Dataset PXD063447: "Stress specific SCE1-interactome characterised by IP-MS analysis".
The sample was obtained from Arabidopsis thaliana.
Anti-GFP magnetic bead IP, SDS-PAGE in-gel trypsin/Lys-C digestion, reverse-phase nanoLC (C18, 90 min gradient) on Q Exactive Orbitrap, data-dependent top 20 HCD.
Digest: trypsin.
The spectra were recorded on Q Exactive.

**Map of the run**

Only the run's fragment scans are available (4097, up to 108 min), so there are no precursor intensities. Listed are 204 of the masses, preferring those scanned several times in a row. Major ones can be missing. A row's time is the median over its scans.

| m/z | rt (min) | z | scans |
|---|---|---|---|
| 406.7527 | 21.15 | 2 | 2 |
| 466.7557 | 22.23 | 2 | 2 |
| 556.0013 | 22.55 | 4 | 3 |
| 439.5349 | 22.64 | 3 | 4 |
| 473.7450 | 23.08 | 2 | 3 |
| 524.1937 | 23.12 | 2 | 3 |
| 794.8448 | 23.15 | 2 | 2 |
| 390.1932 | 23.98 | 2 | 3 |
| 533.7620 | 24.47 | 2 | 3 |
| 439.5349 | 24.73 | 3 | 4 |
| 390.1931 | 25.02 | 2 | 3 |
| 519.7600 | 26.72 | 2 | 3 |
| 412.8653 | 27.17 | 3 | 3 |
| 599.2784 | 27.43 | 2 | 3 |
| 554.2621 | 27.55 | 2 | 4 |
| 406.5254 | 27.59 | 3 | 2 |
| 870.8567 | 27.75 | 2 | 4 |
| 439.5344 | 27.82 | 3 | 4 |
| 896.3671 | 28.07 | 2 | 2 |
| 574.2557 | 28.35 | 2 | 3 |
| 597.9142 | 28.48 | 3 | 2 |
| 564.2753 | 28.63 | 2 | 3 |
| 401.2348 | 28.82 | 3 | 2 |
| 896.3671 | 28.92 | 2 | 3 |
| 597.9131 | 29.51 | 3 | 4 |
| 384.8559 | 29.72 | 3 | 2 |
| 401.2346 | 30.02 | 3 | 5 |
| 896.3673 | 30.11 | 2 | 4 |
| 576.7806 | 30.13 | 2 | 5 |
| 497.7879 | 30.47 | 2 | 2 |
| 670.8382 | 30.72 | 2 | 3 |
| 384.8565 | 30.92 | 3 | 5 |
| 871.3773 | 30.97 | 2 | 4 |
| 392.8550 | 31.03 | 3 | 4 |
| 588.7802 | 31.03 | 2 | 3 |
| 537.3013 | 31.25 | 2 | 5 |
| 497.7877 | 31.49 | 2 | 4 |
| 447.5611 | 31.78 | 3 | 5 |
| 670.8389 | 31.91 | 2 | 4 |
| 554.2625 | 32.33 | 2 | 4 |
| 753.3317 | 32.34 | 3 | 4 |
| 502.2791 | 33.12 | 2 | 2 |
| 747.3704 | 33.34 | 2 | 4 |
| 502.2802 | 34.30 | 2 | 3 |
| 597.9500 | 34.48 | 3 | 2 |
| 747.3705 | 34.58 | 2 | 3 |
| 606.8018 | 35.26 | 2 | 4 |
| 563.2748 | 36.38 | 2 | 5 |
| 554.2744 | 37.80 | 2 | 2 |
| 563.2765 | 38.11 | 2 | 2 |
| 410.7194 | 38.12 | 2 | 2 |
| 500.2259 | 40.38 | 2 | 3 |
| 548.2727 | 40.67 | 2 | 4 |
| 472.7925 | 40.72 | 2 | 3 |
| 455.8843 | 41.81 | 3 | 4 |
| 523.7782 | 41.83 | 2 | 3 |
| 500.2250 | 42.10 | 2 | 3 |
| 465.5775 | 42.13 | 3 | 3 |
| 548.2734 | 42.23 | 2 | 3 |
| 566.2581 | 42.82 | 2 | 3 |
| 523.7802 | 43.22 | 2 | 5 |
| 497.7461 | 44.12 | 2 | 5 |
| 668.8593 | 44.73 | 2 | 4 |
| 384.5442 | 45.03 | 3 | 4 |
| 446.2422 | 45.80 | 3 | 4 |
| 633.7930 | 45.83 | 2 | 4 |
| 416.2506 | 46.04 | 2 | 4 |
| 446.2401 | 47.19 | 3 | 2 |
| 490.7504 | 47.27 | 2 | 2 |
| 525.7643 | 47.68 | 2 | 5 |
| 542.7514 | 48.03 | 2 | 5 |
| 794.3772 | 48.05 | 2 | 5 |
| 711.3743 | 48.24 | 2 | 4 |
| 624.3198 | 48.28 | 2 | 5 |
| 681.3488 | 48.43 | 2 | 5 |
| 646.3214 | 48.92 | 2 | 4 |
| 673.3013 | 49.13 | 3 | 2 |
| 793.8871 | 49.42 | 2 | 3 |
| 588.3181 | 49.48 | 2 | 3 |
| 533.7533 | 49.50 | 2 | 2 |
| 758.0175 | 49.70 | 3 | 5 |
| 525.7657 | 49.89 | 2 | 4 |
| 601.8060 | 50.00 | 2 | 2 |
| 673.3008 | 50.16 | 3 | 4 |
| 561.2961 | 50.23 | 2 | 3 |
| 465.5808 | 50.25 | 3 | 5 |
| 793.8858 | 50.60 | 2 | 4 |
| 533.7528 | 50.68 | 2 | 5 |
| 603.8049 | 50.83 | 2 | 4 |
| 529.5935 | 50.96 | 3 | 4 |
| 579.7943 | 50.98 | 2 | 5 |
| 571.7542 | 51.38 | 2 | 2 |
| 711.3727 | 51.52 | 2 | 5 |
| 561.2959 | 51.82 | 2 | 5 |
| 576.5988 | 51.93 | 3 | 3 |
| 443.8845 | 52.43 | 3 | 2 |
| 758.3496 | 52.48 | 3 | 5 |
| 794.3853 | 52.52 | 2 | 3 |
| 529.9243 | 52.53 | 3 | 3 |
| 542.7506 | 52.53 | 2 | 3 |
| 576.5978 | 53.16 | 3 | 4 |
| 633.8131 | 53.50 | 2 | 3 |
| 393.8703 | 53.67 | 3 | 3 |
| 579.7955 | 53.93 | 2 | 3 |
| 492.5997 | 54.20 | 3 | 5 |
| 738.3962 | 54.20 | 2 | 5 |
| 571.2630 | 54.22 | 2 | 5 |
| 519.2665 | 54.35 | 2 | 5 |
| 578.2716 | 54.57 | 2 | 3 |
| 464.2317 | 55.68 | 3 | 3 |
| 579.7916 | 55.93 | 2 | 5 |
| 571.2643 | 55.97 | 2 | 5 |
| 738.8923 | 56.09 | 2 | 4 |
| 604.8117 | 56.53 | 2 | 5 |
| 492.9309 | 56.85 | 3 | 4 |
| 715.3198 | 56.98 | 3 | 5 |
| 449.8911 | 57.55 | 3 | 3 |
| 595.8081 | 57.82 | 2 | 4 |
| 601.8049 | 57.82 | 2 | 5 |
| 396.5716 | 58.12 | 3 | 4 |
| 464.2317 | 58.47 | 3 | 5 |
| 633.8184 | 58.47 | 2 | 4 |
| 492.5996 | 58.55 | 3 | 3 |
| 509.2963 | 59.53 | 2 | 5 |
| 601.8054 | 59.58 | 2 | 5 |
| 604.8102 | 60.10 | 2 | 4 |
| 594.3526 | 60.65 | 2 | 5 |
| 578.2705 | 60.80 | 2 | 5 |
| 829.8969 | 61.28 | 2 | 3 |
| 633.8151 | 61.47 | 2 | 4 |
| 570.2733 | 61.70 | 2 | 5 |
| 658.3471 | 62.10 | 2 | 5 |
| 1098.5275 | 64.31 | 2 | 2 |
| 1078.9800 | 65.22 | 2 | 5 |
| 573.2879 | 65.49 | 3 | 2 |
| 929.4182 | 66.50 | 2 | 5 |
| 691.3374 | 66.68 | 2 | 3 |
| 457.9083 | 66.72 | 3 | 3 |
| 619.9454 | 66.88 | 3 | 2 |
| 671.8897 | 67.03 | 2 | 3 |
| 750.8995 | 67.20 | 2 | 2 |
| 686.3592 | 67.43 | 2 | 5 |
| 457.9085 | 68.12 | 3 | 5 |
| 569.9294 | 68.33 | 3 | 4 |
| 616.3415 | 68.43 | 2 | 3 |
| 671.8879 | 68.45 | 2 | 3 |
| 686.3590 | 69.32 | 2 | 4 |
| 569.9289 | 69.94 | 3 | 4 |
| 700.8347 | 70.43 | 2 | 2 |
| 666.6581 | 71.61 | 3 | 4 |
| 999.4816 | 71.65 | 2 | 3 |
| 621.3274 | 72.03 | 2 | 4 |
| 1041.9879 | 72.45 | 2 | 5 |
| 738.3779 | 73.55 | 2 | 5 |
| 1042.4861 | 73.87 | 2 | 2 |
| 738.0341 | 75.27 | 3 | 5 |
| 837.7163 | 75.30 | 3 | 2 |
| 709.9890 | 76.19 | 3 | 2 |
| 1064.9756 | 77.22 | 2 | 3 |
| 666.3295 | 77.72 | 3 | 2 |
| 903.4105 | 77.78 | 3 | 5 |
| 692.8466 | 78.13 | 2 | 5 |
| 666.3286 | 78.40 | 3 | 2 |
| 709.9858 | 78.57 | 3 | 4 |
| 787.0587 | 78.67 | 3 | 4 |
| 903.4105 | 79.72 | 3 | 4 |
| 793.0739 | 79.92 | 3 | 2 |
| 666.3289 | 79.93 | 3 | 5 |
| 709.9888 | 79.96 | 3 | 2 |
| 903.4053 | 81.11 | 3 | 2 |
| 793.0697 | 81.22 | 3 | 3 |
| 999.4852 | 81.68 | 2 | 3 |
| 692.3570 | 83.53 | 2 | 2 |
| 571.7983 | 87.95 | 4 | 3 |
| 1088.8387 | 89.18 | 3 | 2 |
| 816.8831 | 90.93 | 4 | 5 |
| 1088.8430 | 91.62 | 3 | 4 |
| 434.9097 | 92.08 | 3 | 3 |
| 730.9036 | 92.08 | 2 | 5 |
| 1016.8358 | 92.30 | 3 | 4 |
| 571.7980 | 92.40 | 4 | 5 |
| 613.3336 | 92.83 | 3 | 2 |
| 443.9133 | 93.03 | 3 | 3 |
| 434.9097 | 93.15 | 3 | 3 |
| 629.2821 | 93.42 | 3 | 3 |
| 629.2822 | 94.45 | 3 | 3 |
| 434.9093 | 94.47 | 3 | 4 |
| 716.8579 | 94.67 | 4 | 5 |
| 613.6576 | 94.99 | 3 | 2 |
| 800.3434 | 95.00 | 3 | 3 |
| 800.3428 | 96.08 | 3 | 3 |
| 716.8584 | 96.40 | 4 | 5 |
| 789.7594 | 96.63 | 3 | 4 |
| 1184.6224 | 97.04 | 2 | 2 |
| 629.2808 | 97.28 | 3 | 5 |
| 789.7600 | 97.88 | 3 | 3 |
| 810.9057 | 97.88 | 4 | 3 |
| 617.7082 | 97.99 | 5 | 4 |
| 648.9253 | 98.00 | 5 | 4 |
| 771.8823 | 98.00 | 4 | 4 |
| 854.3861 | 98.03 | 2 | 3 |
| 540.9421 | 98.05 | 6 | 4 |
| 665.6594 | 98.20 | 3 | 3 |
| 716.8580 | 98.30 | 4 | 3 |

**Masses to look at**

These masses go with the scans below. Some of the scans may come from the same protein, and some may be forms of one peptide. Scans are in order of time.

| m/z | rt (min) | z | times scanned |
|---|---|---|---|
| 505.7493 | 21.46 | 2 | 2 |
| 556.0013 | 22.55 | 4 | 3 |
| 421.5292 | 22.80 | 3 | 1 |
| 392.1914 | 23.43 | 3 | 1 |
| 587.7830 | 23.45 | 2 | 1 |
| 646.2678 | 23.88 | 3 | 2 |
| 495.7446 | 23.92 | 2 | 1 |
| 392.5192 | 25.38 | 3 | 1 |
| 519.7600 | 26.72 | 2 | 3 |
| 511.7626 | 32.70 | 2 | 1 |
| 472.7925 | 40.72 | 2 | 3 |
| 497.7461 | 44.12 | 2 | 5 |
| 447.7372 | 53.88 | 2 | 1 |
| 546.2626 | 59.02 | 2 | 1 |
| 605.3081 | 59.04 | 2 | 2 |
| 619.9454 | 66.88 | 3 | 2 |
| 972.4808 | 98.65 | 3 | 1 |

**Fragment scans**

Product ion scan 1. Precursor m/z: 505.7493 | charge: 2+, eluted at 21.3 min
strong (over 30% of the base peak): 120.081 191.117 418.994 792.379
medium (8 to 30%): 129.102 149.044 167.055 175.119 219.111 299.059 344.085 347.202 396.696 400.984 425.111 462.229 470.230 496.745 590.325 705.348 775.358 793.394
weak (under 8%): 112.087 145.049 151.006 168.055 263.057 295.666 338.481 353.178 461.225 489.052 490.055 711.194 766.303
Assignment: AFSDKDTAR
Confidence: 99%
Annotation: y1 175.119, y3 347.202, y4 462.229, y5 590.325, y5^2 295.666, y6 705.348, y6^2 353.178, y7 792.379, y7^2 396.696, y8^2 470.230, b2 219.111, y7-17 775.358, y8-18^2 461.225, a2 191.117, precursor-18^2 496.745, imm R-17 112.087, imm F 120.081, y7+i 793.394

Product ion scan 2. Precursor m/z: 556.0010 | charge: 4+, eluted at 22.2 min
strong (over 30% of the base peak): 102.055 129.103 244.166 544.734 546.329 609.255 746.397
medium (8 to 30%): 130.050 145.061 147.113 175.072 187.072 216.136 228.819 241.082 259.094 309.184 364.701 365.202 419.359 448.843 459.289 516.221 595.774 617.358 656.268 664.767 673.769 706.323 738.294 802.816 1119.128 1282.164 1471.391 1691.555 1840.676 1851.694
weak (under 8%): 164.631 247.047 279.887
Assignment: RKDSEDGNEGEEEEASSKPK
Confidence: 99%
Annotation: y1 147.113, y2 244.166, y4 459.289, y5 546.329, y6 617.358, y6^2 309.184, y7 746.397, y11^2 595.774, b9^2 516.221, b10^2 544.734, b11^2 609.255, b12^2 673.769, b13^2 738.294, b14^2 802.816, y1-18 129.103, y7-18^2 364.701, b12-18^2 664.767, internal SS 175.072, internal EG 187.072, internal SK 216.136, internal EE-18 241.082, internal EE 259.094, imm E 102.055

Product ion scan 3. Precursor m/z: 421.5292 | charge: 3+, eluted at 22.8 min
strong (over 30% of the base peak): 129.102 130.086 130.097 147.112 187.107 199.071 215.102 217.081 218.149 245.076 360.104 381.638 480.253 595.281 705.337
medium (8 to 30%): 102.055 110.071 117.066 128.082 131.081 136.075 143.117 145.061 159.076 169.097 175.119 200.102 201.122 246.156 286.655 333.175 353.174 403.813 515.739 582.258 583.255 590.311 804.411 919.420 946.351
Assignment: VDEDVDEKDAK
Confidence: 99%
Annotation: y1 147.112, y2 218.149, y3 333.175, y5 590.311, y6 705.337, y6^2 353.174, y7 804.411, y10^2 582.258, b2 215.102, y1-18 129.102, y1-17 130.086, y2-17 201.122, y5-18^2 286.655, y9-18^2 515.739, a2 187.107, internal DED 360.104, imm E 102.055

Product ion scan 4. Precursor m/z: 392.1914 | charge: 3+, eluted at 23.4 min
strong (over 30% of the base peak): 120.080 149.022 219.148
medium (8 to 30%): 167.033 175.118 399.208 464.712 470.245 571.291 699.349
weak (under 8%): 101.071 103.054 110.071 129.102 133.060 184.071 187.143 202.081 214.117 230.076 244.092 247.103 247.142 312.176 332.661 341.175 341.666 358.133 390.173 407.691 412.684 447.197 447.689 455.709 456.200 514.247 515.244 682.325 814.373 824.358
Assignment: FVNDQTASHR
Confidence: 99%
Annotation: y1 175.118, y2 312.176, y3 399.208, y4 470.245, y5 571.291, y6 699.349, y7 814.373, y7^2 407.691, y8^2 464.712, y9^2 514.247, b2 247.142, y6-17 682.325, y6-18^2 341.175, y6-17^2 341.666, y8-18^2 455.709, y8-17^2 456.200, a2 219.148, internal ND-28 202.081, internal VN 214.117, internal ND 230.076, internal DQ 244.092, internal NDQ 358.133, imm Q 101.071, imm H 110.071, imm F 120.080

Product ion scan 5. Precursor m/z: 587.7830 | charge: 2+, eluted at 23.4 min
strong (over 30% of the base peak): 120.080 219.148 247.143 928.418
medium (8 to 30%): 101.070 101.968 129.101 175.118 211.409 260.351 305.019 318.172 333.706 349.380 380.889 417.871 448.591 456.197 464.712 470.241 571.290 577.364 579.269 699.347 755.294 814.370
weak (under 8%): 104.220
Same neutral mass as scan 4, at another charge and at about the same time. The peaks in common include scan 4's b2, y1, y4, y5, y6, y7 and y8^2.
Assignment: FVNDQTASHR
Confidence: 99%
Annotation: y1 175.118, y4 470.241, y5 571.290, y6 699.347, y7 814.370, y8 928.418, y8^2 464.712, b2 247.143, y8-17^2 456.197, a2 219.148, precursor-17^2 579.269, imm Q 101.070, imm F 120.080

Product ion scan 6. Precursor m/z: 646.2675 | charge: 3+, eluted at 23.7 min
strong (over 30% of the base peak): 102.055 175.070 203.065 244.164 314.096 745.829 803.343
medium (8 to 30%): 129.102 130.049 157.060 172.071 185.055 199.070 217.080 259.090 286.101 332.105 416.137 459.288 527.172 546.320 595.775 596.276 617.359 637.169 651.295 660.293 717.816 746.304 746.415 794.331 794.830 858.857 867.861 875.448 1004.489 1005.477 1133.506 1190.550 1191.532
Relative to scan 2, the neutral mass is about 284.19 Da lighter. Recurring here: that scan's y2, y4, y5, y6, y7 and y11^2.
Assignment: DSEDGNEGEEEEASSKPK
Confidence: 99%
Annotation: y2 244.164, y4 459.288, y5 546.320, y6 617.359, y7 746.415, y8 875.448, y9 1004.489, y10 1133.506, y11 1190.550, y11^2 595.775, y12^2 660.293, y14^2 745.829, y15^2 803.343, y16^2 867.861, b2 203.065, b3 332.105, y1-18 129.102, y12-18^2 651.295, y15-18^2 794.331, y15-17^2 794.830, y16-18^2 858.857, b2-18 185.055, b3-18 314.096, a2 175.070, internal GN 172.071, internal SE-18 199.070, internal SE 217.080, internal EE 259.090, internal EDGN 416.137, imm E 102.055, y11^2+i 596.276, y9+i 1005.477

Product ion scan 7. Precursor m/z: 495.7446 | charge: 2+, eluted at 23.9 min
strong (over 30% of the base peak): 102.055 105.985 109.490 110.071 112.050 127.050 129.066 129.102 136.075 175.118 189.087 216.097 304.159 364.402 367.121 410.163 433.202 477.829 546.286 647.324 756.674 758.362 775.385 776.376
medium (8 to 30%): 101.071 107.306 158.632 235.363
Assignment: TNQTLEER
Confidence: 99%
Annotation: y1 175.118, y2 304.159, y3 433.202, y4 546.286, y6 775.385, b2 216.097, y6-17 758.362, imm Q 101.071, imm E 102.055, y6+i 776.376

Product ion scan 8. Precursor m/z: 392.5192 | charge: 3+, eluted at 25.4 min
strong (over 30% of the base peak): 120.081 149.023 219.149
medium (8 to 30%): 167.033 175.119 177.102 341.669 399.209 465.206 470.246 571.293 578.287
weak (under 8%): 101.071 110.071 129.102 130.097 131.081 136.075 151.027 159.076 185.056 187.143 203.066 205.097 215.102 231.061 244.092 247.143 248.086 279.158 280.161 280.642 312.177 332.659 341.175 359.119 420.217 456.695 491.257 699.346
Assignment: unknown

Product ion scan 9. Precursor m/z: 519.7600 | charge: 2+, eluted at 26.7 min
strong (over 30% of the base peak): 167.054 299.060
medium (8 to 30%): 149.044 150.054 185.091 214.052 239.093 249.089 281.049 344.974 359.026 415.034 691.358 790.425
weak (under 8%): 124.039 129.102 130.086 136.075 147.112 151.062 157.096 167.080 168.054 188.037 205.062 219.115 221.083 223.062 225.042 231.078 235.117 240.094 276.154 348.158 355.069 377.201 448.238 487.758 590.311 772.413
Assignment: TM[Oxidation]VTAAATEK
Confidence: 99%
Annotation: y1 147.112, y2 276.154, y3 377.201, y4 448.238, y6 590.311, y7 691.358, y8 790.425, b2 249.089, b3 348.158, y1-18 129.102, y1-17 130.086, y8-18 772.413, b2-64 185.091, b2-18 231.078, precursor-64^2 487.758

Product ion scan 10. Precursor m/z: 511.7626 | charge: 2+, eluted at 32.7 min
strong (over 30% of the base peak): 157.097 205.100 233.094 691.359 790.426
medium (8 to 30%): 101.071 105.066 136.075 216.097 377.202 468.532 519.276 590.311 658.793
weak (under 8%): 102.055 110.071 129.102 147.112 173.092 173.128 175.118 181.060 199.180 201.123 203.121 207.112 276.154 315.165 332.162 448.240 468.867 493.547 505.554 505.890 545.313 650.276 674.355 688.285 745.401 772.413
Against scan 9, the neutral mass is about 15.99 Da lighter. Recurring here: that scan's y1, y2, y3, y4, y6, y7 and y8. Shifted by that mass: scan 9's b2 to 233.094, b3 to 332.162.
Assignment: TMVTAAATEK
Confidence: 99%
Annotation: y1 147.112, y2 276.154, y3 377.202, y4 448.240, y5 519.276, y6 590.311, y7 691.359, y8 790.426, b2 233.094, b3 332.162, y1-18 129.102, y8-18 772.413, a2 205.100, internal TA 173.092, internal VT-28 173.128, internal VT 201.123, internal TAAA 315.165, imm E 102.055

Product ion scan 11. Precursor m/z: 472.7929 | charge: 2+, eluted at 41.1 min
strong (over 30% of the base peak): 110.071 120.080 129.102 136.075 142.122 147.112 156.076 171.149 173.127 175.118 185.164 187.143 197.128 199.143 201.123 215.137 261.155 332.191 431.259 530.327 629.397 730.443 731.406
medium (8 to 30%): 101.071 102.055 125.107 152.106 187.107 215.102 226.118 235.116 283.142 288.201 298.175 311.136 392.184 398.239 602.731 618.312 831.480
Assignment: LTTVVVANK
Confidence: 99%
Annotation: y1 147.112, y2 261.155, y3 332.191, y4 431.259, y5 530.327, y6 629.397, y7 730.443, b2 215.137, y1-18 129.102, b2-18 197.128, b3-18 298.175, a2 187.143, internal VV-28 171.149, internal TV-28 173.127, internal VV 199.143, internal TV 201.123

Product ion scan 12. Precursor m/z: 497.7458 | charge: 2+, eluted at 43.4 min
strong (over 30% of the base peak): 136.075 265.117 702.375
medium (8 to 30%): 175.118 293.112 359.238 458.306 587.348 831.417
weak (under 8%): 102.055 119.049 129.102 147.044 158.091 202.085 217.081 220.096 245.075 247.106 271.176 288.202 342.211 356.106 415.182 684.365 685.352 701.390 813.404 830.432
Assignment: YEN[Deamidated]EVALR
Confidence: 40%
Annotation: y1 175.118, y2 288.202, y3 359.238, y4 458.306, y5 587.348, y6 702.375, y7 831.417, b2 293.112, y1-17 158.091, y2-17 271.176, y3-17 342.211, y6-18 684.365, y6-17 685.352, y7-18 813.404, a2 265.117, internal EN[Deamidated]-28 217.081, internal EN[Deamidated] 245.075, internal N[Deamidated]EVA 415.182, imm E 102.055, imm Y 136.075

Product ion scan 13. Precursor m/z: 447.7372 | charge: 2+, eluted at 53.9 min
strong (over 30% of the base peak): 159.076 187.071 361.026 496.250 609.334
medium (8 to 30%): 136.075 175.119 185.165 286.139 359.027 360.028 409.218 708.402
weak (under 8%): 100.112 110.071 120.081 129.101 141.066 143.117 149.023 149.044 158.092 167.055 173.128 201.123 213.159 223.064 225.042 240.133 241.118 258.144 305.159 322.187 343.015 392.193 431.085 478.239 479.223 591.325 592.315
Assignment: DAVISSFR
Confidence: 99%
Annotation: y1 175.119, y2 322.187, y3 409.218, y4 496.250, y5 609.334, y6 708.402, b2 187.071, b3 286.139, y1-17 158.092, y3-17 392.193, y4-18 478.239, y4-17 479.223, y5-18 591.325, a2 159.076, a3 258.144, internal IS-28 173.128, internal VI-28 185.165, internal IS 201.123, internal VI 213.159, imm F 120.081

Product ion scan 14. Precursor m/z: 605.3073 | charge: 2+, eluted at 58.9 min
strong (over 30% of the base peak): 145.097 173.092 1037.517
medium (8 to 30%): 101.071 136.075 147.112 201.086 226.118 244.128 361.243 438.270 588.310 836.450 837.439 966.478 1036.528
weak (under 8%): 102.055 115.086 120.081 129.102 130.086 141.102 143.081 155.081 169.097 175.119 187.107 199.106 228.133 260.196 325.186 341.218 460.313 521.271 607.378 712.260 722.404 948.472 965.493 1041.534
Assignment: TAAENDFVTLK as its M+1 isotope
Confidence: 90%
Annotation: y1 147.112, y2 260.196, y3 361.243, y4 460.313, y5 607.378, y6 722.404, y7 836.450, y8 965.493, y9 1036.528, b2 173.092, b3 244.128, y1-18 129.102, y1-17 130.086, y8-17 948.472, b2-18 155.081, b3-18 226.118, a2 145.097, internal AA-28 115.086, internal AA 143.081, internal AE 201.086, imm E 102.055, imm F 120.081, y7+i 837.439, y9+i 1037.517

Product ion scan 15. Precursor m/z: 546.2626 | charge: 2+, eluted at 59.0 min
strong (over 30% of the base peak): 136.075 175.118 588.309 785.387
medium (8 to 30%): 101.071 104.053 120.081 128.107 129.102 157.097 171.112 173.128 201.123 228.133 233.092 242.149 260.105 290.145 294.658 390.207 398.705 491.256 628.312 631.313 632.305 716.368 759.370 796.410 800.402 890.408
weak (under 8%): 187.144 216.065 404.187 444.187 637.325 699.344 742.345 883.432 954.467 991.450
Assignment: VTMQNLNDR as its M+1 isotope
Confidence: 40%
Annotation: y1 175.118, y2 290.145, y3 404.187, y5 631.313, y6 759.370, y7 890.408, y8 991.450, b2 201.123, y6-17 742.345, a2 173.128, imm Q 101.071, imm M 104.053, y5+i 632.305

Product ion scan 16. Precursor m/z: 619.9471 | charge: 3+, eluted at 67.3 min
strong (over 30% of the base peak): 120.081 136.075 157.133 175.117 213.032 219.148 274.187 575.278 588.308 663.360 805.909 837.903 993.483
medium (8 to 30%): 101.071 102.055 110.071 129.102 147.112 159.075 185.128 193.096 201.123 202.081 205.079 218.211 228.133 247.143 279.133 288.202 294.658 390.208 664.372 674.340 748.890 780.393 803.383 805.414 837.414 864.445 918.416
Assignment: NSGFGAVGYSDEVADDVR
Confidence: 90%
Annotation: y1 175.117, y2 274.187, y5 575.278, y6 674.340, y7 803.383, y8 918.416, b2 202.081, y5-18^2 279.133, internal GAV 228.133, imm E 102.055, imm F 120.081, imm Y 136.075

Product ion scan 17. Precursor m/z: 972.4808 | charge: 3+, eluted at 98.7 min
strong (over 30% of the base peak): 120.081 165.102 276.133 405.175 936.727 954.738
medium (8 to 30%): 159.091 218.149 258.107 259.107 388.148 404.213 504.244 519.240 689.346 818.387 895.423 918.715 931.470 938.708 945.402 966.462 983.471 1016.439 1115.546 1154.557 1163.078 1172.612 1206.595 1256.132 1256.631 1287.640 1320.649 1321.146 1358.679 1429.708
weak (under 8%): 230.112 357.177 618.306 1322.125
Assignment: FQEVSPWATFGHVAAN[Deamidated]GAILEAVDGEAK
Confidence: 99%
Annotation: y2 218.149, y4 404.213, y5 519.240, y6 618.306, y7 689.346, y8 818.387, y9 931.470, y12 1172.612, y13 1287.640, y14 1358.679, y15 1429.708, y23^2 1163.078, y24^2 1206.595, y25^2 1256.132, y26^2 1320.649, b2 276.133, b3 405.175, b4 504.244, y23-17^2 1154.557, b2-17 259.107, b3-17 388.148, internal QE-28 230.112, internal QE 258.107, internal QEV 357.177, imm F 120.081, imm W 159.091, y25^2+i 1256.631, y26^2+i 1321.146

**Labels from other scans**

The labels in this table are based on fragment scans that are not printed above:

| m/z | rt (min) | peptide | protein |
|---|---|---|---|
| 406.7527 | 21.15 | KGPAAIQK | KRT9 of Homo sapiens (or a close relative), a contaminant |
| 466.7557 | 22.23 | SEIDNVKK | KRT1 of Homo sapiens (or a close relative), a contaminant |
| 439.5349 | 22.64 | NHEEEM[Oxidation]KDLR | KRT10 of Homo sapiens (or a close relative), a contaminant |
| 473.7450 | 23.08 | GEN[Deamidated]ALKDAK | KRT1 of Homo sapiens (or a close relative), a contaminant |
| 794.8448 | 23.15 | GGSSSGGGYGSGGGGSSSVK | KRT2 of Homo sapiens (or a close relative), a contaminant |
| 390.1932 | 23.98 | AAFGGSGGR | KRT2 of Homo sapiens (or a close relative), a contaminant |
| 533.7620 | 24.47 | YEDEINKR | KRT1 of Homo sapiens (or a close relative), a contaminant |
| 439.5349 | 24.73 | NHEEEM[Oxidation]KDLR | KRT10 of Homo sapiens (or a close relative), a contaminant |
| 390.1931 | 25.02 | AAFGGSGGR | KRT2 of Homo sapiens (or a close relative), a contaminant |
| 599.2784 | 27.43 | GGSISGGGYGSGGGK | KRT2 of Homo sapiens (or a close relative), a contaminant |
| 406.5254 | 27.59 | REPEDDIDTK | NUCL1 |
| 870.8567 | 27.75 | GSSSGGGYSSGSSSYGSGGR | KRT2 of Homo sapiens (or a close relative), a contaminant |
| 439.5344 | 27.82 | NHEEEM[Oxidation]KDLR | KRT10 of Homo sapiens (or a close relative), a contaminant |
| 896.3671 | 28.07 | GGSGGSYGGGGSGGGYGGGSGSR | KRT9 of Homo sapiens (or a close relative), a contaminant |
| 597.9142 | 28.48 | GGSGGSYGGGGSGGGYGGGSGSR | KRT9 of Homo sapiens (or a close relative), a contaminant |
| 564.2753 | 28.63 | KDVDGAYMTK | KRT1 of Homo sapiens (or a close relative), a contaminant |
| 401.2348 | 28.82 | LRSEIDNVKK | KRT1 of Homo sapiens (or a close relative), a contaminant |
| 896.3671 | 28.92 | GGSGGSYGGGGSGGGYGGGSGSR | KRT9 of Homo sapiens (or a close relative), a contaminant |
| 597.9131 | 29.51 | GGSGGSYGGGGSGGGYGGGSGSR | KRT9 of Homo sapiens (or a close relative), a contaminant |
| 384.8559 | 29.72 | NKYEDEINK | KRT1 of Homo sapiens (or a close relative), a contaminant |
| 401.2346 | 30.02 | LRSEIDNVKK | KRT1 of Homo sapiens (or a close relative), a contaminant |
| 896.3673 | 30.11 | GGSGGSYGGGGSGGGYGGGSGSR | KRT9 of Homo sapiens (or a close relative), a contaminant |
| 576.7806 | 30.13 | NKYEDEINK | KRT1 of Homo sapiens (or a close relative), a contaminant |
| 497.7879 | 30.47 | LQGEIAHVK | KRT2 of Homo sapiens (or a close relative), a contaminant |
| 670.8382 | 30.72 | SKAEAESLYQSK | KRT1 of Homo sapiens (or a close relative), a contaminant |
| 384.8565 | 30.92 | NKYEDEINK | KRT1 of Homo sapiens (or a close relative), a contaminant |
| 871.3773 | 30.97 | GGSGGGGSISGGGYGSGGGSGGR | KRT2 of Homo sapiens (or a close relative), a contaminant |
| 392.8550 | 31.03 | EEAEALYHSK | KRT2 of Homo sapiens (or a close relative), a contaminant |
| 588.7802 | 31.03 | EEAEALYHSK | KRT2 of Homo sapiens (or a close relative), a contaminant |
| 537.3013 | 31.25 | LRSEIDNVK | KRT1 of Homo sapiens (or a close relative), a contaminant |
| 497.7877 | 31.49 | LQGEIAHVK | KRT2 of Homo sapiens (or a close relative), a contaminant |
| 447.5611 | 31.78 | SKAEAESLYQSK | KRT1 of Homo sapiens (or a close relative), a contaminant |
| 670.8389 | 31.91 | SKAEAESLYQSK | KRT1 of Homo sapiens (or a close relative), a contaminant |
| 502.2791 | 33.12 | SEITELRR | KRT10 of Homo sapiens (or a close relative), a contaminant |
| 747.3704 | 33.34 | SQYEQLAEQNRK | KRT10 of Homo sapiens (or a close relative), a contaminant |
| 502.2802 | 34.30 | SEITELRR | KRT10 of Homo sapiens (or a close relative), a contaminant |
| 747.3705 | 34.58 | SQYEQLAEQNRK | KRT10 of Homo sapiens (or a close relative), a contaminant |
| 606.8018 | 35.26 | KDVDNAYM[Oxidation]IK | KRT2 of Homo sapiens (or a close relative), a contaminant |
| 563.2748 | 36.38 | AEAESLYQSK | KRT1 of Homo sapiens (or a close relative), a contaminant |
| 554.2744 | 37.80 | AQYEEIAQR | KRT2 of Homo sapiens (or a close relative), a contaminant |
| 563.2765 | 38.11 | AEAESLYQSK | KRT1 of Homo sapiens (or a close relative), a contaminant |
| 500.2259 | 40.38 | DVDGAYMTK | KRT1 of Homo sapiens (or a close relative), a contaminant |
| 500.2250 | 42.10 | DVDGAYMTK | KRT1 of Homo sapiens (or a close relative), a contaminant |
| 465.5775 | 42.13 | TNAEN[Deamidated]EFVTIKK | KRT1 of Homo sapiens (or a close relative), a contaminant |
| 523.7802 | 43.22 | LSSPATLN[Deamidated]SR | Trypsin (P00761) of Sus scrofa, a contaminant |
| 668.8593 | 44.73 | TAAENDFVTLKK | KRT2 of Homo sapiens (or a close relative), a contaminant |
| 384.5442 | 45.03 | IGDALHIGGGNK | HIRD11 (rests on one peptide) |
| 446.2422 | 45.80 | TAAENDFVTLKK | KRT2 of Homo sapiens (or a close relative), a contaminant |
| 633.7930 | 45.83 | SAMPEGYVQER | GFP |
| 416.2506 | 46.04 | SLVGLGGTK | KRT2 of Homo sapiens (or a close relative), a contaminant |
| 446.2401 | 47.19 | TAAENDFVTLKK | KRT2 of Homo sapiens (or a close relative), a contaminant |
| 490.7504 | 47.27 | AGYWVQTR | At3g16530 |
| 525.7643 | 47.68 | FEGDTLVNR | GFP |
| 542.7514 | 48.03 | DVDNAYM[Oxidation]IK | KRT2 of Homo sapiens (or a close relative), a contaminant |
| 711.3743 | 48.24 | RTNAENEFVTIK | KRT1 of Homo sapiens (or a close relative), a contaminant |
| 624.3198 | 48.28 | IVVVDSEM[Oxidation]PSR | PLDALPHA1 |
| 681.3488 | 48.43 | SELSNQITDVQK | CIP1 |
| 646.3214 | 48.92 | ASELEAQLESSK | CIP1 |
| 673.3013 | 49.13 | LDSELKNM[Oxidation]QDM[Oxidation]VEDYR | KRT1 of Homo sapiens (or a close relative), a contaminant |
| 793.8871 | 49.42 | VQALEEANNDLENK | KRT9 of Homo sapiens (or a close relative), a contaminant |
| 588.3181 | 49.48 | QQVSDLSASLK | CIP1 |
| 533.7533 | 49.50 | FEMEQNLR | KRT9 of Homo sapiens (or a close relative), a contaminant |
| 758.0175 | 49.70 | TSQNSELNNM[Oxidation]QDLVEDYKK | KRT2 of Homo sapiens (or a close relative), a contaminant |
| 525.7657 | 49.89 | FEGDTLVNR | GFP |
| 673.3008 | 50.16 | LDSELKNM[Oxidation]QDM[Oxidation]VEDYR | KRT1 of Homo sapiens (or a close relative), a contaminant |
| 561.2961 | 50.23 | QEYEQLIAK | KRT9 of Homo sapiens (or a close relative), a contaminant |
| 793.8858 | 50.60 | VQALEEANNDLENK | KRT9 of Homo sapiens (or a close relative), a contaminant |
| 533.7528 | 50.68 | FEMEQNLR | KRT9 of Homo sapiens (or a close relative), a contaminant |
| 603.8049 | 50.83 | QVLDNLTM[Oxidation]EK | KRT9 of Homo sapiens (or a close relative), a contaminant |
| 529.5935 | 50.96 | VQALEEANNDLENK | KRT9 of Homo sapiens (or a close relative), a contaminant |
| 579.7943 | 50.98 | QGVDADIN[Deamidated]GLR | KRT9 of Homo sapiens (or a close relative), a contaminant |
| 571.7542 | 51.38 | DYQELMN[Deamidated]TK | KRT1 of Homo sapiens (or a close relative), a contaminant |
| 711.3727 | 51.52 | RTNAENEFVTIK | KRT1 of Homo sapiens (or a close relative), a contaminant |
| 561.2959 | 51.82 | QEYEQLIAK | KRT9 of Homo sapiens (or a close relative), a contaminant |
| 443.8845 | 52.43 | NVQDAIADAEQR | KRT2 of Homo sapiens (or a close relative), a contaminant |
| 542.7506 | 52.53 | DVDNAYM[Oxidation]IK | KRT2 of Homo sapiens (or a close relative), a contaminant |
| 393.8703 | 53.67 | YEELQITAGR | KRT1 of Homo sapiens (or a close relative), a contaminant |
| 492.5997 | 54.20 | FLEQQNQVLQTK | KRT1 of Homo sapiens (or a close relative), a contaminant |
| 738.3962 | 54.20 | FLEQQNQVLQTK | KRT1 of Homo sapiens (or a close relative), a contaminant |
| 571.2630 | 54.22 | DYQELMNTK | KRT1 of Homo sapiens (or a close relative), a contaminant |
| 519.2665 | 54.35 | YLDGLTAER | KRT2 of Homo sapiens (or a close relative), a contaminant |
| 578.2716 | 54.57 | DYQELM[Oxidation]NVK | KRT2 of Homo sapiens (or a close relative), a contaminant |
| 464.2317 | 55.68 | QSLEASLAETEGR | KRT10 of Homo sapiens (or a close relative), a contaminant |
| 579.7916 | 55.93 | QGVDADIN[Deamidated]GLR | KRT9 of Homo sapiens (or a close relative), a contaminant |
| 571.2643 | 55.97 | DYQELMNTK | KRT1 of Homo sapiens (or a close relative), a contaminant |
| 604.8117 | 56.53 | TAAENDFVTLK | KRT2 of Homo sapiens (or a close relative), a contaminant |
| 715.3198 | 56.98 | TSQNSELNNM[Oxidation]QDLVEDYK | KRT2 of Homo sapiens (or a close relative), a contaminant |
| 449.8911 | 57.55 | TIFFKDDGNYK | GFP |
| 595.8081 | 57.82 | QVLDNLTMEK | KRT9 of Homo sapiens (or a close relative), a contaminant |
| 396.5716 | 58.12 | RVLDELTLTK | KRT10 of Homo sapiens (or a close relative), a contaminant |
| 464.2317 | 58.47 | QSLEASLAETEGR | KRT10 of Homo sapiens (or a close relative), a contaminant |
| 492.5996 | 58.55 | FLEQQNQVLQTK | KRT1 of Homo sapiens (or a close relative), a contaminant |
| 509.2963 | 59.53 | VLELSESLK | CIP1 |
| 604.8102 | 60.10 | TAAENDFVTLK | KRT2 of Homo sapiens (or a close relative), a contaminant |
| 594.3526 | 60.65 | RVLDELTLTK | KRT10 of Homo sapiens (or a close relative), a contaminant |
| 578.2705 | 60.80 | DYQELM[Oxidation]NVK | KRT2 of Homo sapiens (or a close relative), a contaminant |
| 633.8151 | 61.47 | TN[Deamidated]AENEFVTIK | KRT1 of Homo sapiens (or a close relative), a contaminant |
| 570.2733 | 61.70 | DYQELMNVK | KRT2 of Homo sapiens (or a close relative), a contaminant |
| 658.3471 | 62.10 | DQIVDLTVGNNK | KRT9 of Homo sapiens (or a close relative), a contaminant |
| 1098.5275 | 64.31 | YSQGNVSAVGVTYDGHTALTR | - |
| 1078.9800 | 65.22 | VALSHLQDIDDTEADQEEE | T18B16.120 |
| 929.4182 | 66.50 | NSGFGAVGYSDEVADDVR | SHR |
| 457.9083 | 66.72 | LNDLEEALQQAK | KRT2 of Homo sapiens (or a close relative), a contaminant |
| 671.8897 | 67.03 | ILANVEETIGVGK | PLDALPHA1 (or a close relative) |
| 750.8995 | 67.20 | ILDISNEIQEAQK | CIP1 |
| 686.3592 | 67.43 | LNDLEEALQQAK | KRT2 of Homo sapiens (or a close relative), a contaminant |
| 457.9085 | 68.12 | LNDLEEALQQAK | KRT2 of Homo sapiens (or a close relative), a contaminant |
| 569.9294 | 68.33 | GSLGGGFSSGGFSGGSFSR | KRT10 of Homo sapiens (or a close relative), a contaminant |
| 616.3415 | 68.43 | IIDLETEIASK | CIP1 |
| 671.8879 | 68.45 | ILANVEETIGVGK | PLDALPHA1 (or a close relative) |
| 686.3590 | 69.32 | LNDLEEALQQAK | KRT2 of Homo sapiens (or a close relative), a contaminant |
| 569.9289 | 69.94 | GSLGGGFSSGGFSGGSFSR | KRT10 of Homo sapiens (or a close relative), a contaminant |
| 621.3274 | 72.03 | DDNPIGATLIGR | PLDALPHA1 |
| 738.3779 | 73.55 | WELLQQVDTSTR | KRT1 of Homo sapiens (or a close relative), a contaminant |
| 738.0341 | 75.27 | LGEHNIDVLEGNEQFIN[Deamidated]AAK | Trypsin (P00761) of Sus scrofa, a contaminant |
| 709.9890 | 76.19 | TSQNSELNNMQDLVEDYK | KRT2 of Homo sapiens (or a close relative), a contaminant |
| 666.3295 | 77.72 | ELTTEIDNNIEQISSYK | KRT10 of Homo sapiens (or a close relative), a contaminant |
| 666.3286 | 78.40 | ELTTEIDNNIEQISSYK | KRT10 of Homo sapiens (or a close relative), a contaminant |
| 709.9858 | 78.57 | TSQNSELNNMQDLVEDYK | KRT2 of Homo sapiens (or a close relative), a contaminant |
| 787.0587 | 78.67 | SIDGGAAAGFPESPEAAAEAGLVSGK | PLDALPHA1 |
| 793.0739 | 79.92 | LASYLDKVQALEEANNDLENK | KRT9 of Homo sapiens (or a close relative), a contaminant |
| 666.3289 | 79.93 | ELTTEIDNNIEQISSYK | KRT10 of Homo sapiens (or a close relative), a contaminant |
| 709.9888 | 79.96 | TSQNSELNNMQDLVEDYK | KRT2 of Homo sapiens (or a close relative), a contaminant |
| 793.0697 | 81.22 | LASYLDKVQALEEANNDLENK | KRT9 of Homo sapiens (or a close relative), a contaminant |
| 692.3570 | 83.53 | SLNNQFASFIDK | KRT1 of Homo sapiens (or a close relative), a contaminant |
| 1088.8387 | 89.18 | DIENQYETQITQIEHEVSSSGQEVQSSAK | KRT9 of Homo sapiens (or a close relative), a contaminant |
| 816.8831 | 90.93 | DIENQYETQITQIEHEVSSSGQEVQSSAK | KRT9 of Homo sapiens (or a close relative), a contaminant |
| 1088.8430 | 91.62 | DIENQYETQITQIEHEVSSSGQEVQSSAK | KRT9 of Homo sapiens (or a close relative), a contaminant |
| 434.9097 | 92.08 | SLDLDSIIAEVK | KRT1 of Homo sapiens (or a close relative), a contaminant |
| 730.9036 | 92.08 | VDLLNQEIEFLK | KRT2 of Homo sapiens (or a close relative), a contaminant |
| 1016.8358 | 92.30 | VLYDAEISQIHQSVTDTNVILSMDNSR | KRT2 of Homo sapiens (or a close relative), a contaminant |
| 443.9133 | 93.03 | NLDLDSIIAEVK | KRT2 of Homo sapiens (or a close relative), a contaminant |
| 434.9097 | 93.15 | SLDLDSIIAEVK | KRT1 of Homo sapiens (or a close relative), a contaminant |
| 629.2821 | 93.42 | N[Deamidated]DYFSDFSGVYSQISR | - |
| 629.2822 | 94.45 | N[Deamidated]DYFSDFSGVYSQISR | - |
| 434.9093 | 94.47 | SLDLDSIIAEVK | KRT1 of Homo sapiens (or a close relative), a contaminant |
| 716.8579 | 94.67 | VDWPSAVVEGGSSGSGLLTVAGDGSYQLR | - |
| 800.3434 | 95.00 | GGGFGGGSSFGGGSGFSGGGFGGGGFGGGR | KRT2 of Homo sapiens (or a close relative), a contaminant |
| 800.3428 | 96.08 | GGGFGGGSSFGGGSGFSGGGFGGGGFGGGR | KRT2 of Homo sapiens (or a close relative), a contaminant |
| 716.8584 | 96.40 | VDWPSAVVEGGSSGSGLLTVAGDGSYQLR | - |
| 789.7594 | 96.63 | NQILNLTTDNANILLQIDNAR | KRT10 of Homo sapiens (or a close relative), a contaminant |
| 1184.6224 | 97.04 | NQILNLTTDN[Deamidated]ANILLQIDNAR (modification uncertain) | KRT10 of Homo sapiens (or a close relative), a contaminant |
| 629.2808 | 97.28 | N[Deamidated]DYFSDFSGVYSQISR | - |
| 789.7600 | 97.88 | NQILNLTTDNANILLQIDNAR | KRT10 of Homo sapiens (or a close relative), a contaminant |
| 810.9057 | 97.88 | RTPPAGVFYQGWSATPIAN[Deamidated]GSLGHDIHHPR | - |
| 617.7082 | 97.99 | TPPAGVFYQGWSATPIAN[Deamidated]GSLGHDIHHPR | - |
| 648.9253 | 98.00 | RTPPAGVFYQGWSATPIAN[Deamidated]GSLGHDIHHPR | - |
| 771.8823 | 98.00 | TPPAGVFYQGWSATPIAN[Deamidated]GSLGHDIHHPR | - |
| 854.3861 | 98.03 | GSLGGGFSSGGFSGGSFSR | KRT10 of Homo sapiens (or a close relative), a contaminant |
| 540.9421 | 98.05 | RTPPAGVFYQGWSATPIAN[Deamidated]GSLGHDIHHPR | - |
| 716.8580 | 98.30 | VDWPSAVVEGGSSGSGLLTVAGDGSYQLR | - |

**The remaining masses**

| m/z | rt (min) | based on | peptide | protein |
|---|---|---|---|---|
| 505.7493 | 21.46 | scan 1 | AFSDKDTAR | SHR |
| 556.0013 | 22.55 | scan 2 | RKDSEDGNEGEEEEASSKPK | T18B16.120 |
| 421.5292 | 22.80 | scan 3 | VDEDVDEKDAK | Pre-mRNA-splicing factor (B3H6J5) |
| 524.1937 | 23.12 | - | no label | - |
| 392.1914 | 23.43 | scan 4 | FVNDQTASHR | SHR |
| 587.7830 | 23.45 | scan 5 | FVNDQTASHR | SHR |
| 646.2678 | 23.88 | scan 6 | DSEDGNEGEEEEASSKPK | T18B16.120 |
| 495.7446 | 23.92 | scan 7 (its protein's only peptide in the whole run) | TNQTLEER | At3g20650 (rests on one peptide) |
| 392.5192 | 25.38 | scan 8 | no label | - |
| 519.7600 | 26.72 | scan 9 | TM[Oxidation]VTAAATEK | SHR |
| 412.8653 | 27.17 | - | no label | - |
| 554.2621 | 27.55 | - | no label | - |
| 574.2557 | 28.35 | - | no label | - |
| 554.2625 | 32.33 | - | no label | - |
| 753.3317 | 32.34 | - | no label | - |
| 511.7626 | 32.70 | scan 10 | TMVTAAATEK | SHR |
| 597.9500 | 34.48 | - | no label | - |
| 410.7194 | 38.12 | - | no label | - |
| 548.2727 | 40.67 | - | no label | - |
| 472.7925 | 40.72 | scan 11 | LTTVVVANK | SHR |
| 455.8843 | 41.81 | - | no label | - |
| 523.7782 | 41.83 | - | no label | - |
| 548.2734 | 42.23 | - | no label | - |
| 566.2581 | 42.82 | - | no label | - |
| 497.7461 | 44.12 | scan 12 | YEN[Deamidated]EVALR (only a guess) | KRT10 of Homo sapiens (or a close relative), a contaminant, if the peptide is right |
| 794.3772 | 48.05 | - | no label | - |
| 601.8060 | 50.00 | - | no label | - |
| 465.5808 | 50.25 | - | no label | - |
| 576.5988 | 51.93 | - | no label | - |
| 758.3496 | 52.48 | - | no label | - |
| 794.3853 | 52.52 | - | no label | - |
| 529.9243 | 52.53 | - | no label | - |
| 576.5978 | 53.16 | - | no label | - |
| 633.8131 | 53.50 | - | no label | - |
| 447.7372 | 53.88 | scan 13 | DAVISSFR | SHR |
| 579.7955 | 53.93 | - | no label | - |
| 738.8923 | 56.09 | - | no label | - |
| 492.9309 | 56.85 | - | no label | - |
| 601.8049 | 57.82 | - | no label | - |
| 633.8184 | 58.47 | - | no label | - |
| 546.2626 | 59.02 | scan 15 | VTMQNLNDR as its M+1 isotope (only a guess) | KRT10 of Homo sapiens (or a close relative), a contaminant, if the peptide is right |
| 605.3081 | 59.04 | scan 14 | TAAENDFVTLK as its M+1 isotope | KRT2 of Homo sapiens (or a close relative), a contaminant |
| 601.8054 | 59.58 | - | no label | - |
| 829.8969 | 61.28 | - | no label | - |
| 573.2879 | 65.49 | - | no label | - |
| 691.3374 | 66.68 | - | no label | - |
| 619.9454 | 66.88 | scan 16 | NSGFGAVGYSDEVADDVR | SHR |
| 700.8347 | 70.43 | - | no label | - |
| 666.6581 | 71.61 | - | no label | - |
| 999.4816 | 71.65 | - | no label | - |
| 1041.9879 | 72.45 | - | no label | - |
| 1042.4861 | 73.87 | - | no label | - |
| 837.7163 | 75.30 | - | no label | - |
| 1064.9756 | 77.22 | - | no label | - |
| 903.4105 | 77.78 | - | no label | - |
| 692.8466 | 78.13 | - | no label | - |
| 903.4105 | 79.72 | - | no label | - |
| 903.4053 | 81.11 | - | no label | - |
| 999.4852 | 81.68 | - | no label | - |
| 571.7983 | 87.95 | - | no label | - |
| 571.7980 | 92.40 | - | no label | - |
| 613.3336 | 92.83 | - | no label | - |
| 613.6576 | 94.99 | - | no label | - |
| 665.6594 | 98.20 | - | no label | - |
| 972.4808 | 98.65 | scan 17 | FQEVSPWATFGHVAAN[Deamidated]GAILEAVDGEAK | SHR |

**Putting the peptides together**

- Scans 1, 4, 5, 9, 10, 11, 13, 16 and 17: 7 peptides of Protein SHORT-ROOT (SHR, Q9SZF7). These scans cover residues 153-161, 205-214, 228-255, 288-306, 372-379 and 474-491 of its 531 residues.
- Scans 2 and 6: 2 peptides of Ankyrin-like protein (T18B16.120, O49673). These scans cover residues 208-227 of its 249 residues.